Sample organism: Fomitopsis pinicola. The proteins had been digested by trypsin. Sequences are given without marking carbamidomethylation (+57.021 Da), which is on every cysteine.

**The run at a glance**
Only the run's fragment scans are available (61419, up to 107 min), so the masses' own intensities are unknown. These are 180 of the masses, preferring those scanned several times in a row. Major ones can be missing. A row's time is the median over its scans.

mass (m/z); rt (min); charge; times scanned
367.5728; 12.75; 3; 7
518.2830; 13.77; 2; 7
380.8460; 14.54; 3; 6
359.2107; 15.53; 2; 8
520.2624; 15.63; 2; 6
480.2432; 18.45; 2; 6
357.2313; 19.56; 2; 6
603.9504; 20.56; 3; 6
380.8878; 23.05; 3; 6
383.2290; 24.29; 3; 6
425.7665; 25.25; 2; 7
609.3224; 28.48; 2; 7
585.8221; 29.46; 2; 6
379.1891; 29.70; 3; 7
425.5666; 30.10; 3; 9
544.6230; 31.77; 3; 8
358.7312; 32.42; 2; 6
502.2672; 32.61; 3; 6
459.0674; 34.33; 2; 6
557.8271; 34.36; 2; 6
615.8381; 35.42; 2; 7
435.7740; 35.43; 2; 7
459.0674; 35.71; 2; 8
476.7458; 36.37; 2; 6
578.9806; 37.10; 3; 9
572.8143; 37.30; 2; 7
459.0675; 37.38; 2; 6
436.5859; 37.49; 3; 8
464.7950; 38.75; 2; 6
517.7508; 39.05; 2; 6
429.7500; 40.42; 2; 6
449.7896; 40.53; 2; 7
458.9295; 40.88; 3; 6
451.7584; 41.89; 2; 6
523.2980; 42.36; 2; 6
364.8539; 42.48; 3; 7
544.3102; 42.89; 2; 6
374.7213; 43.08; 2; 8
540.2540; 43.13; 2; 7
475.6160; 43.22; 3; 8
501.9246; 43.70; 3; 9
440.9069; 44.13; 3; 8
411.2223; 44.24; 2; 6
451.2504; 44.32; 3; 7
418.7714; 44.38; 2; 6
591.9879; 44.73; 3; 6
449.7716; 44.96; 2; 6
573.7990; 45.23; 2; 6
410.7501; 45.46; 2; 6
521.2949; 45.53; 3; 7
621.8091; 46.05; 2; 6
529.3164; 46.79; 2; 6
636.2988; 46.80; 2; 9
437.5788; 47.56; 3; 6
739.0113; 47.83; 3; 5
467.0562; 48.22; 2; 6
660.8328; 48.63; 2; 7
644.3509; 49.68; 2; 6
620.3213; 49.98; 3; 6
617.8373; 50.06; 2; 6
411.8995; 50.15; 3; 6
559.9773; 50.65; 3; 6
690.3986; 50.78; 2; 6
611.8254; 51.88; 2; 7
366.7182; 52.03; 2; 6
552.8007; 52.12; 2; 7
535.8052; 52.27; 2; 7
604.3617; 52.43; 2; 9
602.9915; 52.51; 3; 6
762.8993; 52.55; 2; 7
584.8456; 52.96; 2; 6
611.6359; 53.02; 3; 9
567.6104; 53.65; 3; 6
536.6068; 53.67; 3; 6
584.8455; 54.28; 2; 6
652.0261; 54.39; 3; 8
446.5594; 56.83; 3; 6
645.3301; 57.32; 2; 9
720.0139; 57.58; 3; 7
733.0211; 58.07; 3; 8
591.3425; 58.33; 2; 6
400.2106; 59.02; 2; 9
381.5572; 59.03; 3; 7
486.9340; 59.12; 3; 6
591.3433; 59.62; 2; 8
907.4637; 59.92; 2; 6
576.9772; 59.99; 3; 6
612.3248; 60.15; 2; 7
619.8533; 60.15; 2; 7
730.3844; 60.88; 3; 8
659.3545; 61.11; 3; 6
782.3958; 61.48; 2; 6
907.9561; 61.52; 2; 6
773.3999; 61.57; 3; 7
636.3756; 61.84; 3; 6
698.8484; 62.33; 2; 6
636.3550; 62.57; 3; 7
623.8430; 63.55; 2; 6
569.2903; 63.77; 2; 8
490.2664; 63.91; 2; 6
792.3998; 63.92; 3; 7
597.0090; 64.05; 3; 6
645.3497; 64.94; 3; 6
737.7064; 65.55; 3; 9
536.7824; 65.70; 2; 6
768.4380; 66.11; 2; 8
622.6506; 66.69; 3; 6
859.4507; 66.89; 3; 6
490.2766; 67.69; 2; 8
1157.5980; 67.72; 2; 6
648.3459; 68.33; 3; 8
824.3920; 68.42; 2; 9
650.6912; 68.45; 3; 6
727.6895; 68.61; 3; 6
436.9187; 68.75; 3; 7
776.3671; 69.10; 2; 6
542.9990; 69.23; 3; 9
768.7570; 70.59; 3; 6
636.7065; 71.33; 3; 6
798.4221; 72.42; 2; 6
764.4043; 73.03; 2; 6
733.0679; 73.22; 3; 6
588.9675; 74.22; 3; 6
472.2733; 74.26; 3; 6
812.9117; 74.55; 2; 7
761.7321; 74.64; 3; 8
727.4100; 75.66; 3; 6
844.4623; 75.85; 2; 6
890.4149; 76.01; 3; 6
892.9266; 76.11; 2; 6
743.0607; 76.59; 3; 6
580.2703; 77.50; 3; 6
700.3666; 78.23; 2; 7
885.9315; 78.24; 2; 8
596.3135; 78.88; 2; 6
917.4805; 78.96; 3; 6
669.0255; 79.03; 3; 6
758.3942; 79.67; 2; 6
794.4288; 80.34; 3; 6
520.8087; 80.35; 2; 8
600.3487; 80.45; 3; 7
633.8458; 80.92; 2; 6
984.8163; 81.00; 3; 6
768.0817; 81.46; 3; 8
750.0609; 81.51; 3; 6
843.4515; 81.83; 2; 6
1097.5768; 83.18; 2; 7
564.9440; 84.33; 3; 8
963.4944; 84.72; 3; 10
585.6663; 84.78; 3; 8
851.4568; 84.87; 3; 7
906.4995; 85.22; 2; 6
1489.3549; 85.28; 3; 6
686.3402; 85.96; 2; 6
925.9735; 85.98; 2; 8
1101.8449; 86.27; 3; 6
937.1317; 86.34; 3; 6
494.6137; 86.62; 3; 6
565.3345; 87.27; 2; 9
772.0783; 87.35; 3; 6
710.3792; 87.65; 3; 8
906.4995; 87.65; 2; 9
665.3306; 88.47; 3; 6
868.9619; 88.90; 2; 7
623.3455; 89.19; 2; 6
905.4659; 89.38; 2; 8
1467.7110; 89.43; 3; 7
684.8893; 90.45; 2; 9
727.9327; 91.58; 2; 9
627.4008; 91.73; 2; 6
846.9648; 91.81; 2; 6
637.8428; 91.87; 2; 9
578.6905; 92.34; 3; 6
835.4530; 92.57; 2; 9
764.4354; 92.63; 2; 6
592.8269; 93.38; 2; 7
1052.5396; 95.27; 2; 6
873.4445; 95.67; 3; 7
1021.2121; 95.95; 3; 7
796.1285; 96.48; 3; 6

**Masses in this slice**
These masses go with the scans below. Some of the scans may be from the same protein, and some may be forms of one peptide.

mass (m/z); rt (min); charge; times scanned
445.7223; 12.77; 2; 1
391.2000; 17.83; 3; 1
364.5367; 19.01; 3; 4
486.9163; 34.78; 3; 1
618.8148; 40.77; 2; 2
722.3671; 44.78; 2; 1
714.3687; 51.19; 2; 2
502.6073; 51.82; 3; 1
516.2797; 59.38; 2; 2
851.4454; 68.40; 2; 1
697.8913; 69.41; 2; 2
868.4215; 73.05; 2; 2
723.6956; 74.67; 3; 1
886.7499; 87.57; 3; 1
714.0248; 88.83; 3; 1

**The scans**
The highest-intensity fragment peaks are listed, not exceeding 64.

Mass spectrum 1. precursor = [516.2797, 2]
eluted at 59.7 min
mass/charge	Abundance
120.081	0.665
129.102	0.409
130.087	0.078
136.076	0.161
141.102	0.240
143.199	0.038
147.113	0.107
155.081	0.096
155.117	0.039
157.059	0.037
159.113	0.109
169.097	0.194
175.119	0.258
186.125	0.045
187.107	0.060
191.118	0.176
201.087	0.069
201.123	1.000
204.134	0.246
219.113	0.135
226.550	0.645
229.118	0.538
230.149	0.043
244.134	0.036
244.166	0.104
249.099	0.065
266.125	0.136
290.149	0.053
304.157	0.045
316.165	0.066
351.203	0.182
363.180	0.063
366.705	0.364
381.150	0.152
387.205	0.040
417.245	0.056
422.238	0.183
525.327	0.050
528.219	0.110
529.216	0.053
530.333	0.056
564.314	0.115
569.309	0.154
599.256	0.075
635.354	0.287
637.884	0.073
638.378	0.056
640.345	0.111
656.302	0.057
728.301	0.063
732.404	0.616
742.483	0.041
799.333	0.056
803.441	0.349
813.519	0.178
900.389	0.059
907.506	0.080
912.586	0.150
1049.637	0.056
Suggested sequence: DIAPAFIER
Confidence in the match: 99%
Assigned peaks:
m/z 175.119: y1
m/z 417.245: y3
m/z 564.314: y4
m/z 635.354: y5
m/z 732.404: y6
m/z 366.705: y6^2
m/z 803.441: y7
m/z 229.118: b2
m/z 201.123: a2
m/z 141.102: internal AP-CO
m/z 169.097: internal AP
m/z 191.118: internal AF-CO
m/z 219.113: internal AF
m/z 316.165: internal PAF
m/z 387.205: internal APAF
m/z 120.081: imm. F
Likely also present: VSSPGAHVALVEILR/3 at m/z 516.63, with b2 187.107, y4 530.333, y6 742.483, y7 813.519, y8 912.586

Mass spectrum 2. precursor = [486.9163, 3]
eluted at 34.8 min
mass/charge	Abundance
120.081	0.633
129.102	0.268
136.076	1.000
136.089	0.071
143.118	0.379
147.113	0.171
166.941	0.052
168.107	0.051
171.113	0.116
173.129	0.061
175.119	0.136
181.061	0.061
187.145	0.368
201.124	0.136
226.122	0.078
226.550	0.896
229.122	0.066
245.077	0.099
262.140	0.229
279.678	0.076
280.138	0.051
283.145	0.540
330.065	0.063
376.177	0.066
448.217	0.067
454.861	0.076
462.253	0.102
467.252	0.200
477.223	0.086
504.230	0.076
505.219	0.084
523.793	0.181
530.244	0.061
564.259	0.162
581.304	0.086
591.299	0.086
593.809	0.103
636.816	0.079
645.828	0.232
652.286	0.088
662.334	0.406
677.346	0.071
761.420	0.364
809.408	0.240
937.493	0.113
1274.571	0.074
Suggested sequence: QNAAHFLLSTNDK
Confidence in the match: 99%
Assigned peaks:
m/z 147.113: y1
m/z 262.140: y2
m/z 376.177: y3
m/z 477.223: y4
m/z 564.259: y5
m/z 677.346: y6
m/z 937.493: y8
m/z 129.102: y1-H2O
m/z 504.230: b5-H2O
m/z 505.219: b5-NH3
m/z 652.286: b6-NH3
m/z 280.138: internal AAH
m/z 120.081: imm. F

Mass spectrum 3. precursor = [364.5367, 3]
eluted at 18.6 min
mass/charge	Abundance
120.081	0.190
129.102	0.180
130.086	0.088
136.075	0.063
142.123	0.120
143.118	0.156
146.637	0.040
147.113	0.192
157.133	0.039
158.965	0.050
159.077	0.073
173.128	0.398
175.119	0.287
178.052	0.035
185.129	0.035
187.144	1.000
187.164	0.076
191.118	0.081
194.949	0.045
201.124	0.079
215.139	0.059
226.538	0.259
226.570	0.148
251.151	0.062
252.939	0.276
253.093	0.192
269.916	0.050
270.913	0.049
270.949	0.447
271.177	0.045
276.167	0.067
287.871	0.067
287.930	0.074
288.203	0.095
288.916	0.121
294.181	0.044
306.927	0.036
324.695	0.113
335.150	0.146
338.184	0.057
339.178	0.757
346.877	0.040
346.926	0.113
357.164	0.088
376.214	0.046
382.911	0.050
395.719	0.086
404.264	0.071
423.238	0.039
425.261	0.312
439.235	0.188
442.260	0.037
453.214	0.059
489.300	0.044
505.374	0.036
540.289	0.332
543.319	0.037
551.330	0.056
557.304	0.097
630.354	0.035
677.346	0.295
Suggested sequence: TISIHDHLR
Confidence in the match: 99%
Assigned peaks:
m/z 175.119: y1
m/z 288.203: y2
m/z 425.261: y3
m/z 540.289: y4
m/z 677.346: y5
m/z 339.178: y5^2
m/z 395.719: y6^2
m/z 439.235: y7^2
m/z 215.139: b2
m/z 271.177: y2-NH3
m/z 187.144: a2
m/z 173.128: internal IS-CO
m/z 201.124: internal IS
m/z 251.151: internal IH
m/z 253.093: internal HD
m/z 338.184: internal SIH

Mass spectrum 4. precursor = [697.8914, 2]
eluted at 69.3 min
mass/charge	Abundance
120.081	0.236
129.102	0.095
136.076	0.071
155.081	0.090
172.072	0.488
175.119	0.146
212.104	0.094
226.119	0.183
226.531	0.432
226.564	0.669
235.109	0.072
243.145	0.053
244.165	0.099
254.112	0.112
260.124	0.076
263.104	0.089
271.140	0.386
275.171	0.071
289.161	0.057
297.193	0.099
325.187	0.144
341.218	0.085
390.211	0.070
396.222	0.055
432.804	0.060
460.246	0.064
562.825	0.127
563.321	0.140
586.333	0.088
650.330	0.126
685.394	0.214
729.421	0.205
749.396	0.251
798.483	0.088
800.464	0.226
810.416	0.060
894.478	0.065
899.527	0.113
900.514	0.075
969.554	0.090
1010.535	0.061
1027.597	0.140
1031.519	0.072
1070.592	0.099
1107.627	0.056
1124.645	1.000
Suggested sequence: NGVPGAVAGLVIGDR
Confidence in the match: 99%
Assigned peaks:
m/z 175.119: y1
m/z 460.246: y4
m/z 729.421: y7
m/z 800.464: y8
m/z 899.527: y9
m/z 1027.597: y11
m/z 1124.645: y12
m/z 562.825: y12^2
m/z 172.072: b2
m/z 271.140: b3
m/z 1107.627: y12-NH3
m/z 254.112: b3-NH3
m/z 243.145: a3
m/z 155.081: internal PG
m/z 226.119: internal PGA
m/z 325.187: internal VPGA
m/z 341.218: internal VAGL
m/z 396.222: internal PGAVA
Likely also present: FDTGNIVM[+15.9949]ITGGR/2 at m/z 698.85, with b2 263.104, y3 289.161, y4 390.211, y6 650.330, y7 749.396

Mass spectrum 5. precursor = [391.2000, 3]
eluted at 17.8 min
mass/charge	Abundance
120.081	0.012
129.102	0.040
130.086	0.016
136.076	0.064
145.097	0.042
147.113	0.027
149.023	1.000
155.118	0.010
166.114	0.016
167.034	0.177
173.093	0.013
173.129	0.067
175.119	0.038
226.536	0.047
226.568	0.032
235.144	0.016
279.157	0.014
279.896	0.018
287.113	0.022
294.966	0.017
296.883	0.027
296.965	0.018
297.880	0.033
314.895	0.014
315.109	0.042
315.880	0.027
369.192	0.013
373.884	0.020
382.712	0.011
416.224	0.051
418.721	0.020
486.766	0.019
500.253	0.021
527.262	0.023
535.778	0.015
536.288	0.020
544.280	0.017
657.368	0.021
Suggested sequence: TAYVAGYDRR
Confidence in the match: 90%
Assigned peaks:
m/z 175.119: y1
m/z 166.114: y2^2
m/z 369.192: y6^2
m/z 418.721: y7^2
m/z 500.253: y8^2
m/z 535.778: y9^2
m/z 173.093: b2
m/z 527.262: y9-NH3^2
m/z 145.097: a2
m/z 136.076: imm. Y

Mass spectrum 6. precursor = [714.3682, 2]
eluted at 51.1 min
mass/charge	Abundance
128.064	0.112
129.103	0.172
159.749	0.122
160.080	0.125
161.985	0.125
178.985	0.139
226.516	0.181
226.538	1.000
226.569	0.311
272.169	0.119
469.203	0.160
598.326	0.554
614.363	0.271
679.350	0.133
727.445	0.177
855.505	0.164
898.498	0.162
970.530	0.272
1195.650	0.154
Suggested sequence: MTPQDQITAAVPR
Confidence in the match: 99%
Assigned peaks:
m/z 272.169: y2
m/z 614.363: y6
m/z 727.445: y7
m/z 855.505: y8
m/z 970.530: y9
m/z 1195.650: y11
m/z 598.326: y11^2
m/z 469.203: internal PQDQ

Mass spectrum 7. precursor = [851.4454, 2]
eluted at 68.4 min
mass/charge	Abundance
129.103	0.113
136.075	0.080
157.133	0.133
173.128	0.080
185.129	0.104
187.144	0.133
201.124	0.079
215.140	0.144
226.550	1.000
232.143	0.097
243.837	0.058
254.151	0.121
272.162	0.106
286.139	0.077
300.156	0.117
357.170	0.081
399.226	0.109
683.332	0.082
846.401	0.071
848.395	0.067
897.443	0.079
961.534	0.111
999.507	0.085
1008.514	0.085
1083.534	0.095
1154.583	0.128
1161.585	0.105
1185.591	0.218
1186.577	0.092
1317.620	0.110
Suggested sequence: LASLYASVRPGDPLDQ
Confidence in the match: 90%
Assigned peaks:
m/z 897.443: y8
m/z 1083.534: y10
m/z 1154.583: y11
m/z 1317.620: y12
m/z 185.129: b2
m/z 272.162: b3
m/z 961.534: b9
m/z 357.170: y3-H2O
m/z 254.151: b3-H2O
m/z 157.133: a2
m/z 136.075: imm. Y

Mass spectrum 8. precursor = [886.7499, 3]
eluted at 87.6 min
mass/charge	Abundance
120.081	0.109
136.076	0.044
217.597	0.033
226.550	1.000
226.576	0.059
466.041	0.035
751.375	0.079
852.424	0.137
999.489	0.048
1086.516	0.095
Suggested sequence: NVGEAVVESQDVDMVSFTGSEFVGR
Confidence in the match: 60%
Assigned peaks:
m/z 751.375: y7
m/z 852.424: y8
m/z 999.489: y9
m/z 1086.516: y10
m/z 120.081: imm. F

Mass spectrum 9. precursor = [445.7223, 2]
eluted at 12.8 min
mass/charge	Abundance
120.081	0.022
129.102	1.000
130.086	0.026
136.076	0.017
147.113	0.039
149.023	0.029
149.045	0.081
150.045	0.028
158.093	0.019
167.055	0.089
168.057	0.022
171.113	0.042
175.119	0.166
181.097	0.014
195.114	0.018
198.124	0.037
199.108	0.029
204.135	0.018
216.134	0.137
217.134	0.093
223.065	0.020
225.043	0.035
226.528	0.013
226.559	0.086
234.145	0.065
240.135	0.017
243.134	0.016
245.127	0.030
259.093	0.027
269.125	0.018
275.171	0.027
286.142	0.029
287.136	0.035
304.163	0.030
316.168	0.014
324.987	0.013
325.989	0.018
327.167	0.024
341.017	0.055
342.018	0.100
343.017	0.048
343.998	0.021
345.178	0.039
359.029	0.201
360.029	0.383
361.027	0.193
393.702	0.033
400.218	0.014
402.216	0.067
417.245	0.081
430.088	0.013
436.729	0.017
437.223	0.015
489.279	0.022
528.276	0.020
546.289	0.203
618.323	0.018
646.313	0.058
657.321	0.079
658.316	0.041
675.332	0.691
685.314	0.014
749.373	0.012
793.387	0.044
Suggested sequence: PFAQGDAGK
Confidence in the match: 90%
Assigned peaks:
m/z 147.113: y1
m/z 204.135: y2
m/z 275.171: y3
m/z 646.313: y7
m/z 793.387: y8
m/z 245.127: b2
m/z 316.168: b3
m/z 129.102: y1-H2O
m/z 130.086: y1-NH3
m/z 217.134: a2
m/z 120.081: imm. F

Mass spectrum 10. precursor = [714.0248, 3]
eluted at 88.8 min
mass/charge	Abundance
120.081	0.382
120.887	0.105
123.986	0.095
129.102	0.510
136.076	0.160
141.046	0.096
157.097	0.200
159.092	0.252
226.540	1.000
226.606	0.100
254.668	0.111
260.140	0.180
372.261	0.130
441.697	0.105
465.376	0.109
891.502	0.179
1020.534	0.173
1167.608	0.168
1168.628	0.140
Suggested sequence: GVTWGEETLFEYLENPKK
Confidence in the match: 90%
Assigned peaks:
m/z 372.261: y3
m/z 891.502: y7
m/z 1020.534: y8
m/z 1167.608: y9
m/z 157.097: b2
m/z 129.102: a2
m/z 120.081: imm. F
m/z 136.076: imm. Y
m/z 159.092: imm. W

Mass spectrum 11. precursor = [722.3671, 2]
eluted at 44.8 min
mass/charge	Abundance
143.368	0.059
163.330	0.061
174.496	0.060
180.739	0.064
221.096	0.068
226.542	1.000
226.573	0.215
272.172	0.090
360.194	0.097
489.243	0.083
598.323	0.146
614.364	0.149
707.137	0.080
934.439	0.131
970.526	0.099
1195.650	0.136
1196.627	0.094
Relative to scan 6, this peptide measures about 16.00 Da heavier. The peaks in common include scan 6's y2, y6, y9, y11 and y11^2.
Suggested sequence: M[+15.9949]TPQDQITAAVPR
Confidence in the match: 90%
Assigned peaks:
m/z 272.172: y2
m/z 614.364: y6
m/z 970.526: y9
m/z 1195.650: y11
m/z 598.323: y11^2
m/z 221.096: a2

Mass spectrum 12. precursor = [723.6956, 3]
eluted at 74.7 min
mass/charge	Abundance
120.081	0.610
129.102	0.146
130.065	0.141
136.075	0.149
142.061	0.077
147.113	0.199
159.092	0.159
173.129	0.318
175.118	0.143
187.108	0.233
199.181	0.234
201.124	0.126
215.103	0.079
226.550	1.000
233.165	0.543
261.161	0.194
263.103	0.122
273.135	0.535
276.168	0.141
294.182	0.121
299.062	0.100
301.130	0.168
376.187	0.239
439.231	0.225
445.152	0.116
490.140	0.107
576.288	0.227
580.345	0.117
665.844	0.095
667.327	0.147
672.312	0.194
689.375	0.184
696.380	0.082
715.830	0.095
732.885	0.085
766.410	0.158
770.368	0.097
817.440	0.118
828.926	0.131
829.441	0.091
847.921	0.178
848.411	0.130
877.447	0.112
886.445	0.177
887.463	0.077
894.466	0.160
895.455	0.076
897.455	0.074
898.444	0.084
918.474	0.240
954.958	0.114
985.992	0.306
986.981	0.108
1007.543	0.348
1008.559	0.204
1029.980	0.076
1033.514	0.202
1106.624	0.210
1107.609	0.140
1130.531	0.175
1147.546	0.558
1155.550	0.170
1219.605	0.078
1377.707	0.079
Suggested sequence: IFDVDGSDDVVLQADKSAFK
Confidence in the match: 99%
Assigned peaks:
m/z 147.113: y1
m/z 294.182: y2
m/z 580.345: y5
m/z 766.410: y7
m/z 894.466: y8
m/z 1007.543: y9
m/z 1106.624: y10
m/z 847.921: y16^2
m/z 897.455: y17^2
m/z 954.958: y18^2
m/z 261.161: b2
m/z 376.187: b3
m/z 129.102: y1-H2O
m/z 877.447: y8-NH3
m/z 439.231: y8-NH3^2
m/z 233.165: a2
m/z 120.081: imm. F

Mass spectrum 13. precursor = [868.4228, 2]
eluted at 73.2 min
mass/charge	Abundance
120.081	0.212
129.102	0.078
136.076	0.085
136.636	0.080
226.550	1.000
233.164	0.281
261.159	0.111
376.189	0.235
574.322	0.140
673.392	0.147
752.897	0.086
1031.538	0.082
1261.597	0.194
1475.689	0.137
Relative to scan 12, this peptide measures about 433.23 Da lighter. Recurring here: scan 12's b2 and b3. Shifted by that mass: scan 12's y9 to 574.322 (y5 here), y10 to 673.392 (y6 here).
Suggested sequence: IFDVDGSDDVVLQADK
Confidence in the match: 90%
Assigned peaks:
m/z 574.322: y5
m/z 673.392: y6
m/z 1261.597: y12
m/z 1475.689: y14
m/z 261.159: b2
m/z 376.189: b3
m/z 129.102: y1-H2O
m/z 233.164: a2
m/z 120.081: imm. F

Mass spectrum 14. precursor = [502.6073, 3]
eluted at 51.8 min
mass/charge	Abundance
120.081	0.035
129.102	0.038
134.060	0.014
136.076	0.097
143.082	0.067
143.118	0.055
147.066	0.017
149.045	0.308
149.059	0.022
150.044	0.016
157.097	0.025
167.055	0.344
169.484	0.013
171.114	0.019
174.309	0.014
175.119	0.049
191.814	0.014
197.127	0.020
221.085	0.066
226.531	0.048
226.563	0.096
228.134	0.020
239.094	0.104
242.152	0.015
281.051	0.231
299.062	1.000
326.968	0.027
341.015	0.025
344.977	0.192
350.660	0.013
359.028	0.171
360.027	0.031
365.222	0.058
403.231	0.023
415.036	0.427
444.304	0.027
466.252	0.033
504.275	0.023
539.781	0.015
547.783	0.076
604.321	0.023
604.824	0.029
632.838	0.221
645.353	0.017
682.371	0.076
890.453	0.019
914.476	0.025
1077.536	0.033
Suggested sequence: AAVGIYSDAVDRLR
Confidence in the match: 99%
Assigned peaks:
m/z 175.119: y1
m/z 444.304: y3
m/z 365.222: y6^2
m/z 466.252: y8^2
m/z 547.783: y9^2
m/z 604.321: y10^2
m/z 632.838: y11^2
m/z 682.371: y12^2
m/z 143.082: b2
m/z 242.152: b3
m/z 914.476: y8-NH3
m/z 1077.536: y9-NH3
m/z 136.076: imm. Y
m/z 604.824: y10^2 isotope

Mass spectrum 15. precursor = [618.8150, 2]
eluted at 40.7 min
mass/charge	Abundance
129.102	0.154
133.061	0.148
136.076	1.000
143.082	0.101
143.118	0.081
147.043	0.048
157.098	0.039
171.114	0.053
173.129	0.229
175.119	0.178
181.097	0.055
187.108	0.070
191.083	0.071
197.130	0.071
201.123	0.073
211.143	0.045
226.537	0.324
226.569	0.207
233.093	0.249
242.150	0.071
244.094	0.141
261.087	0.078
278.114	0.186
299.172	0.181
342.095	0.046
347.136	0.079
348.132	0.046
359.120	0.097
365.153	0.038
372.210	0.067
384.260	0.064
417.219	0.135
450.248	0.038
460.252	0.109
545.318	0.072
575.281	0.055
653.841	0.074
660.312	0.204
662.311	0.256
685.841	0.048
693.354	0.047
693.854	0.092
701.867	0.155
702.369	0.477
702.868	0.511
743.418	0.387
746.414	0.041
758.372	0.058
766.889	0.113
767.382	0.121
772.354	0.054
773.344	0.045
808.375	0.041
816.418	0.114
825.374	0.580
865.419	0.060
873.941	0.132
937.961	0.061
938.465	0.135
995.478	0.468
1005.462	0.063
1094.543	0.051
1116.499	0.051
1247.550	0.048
Against scan 14, the neutral mass is about 269.18 Da lighter. The peaks in common include that scan's b2, b3 and y1.
Suggested sequence: AAVGIYSDAVDR
Confidence in the match: 99%
Assigned peaks:
m/z 175.119: y1
m/z 460.252: y4
m/z 575.281: y5
m/z 662.311: y6
m/z 825.374: y7
m/z 938.465: y8
m/z 995.478: y9
m/z 1094.543: y10
m/z 143.082: b2
m/z 242.150: b3
m/z 299.172: b4
m/z 136.076: imm. Y

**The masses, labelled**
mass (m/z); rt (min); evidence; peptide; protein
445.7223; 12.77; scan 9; PFAQGDAGK; Cytochrome c domain-containing protein (S8EMT0)
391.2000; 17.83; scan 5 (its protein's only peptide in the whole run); TAYVAGYDRR; Endonuclease (S8EQW9) (rests on one peptide)
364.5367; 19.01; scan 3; TISIHDHLR; Protein phosphatase PP2A regulatory subunit B (A0A165SH70)
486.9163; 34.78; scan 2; QNAAHFLLSTNDK; Protein phosphatase PP2A regulatory subunit B (A0A165SH70)
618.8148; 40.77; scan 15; AAVGIYSDAVDR; aldehyde dehydrogenase (NAD(+)) (S8E0X2)
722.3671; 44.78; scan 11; M[+15.9949]TPQDQITAAVPR; Protein phosphatase PP2A regulatory subunit B (A0A165SH70)
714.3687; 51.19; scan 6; MTPQDQITAAVPR; Protein phosphatase PP2A regulatory subunit B (A0A165SH70)
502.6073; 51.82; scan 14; AAVGIYSDAVDRLR; aldehyde dehydrogenase (NAD(+)) (S8E0X2)
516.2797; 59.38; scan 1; DIAPAFIER; aldehyde dehydrogenase (NAD(+)) (S8E0X2)
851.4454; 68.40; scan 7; LASLYASVRPGDPLDQ; aldehyde dehydrogenase (NAD(+)) (S8E0X2)
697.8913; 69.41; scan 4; NGVPGAVAGLVIGDR; aldehyde dehydrogenase (NAD(+)) (S8E0X2)
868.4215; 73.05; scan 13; IFDVDGSDDVVLQADK; Protein phosphatase PP2A regulatory subunit B (A0A165SH70)
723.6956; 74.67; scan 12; IFDVDGSDDVVLQADKSAFK; Protein phosphatase PP2A regulatory subunit B (A0A165SH70)
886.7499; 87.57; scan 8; NVGEAVVESQDVDMVSFTGSEFVGR (uncertain); aldehyde dehydrogenase (NAD(+)) (S8E0X2), if the peptide is right
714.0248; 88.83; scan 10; GVTWGEETLFEYLENPKK; Cytochrome c domain-containing protein (S8EMT0)

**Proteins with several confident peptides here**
- Scans 1, 4, 7, 14 and 15: 5 peptides of aldehyde dehydrogenase (NAD(+)) (FOMPIDRAFT_1037244, S8E0X2, Fomitopsis schrenkii). These scans cover residues 230-244, 330-354 and 365-378 of its 538 residues. Scan 8 may belong here too.
- Scans 2, 3, 6, 11, 12 and 13: 5 peptides of Protein phosphatase PP2A regulatory subunit B (DAEQUDRAFT_763469, A0A165SH70, Daedalea quercina). These scans cover residues 101-113, 154-166, 319-327 and 365-384 of its 449 residues.
- Scans 9 and 10: 2 peptides of Cytochrome c domain-containing protein (FOMPIDRAFT_1021297, S8EMT0, Fomitopsis schrenkii). These scans cover residues 2-10 and 61-78 of its 108 residues.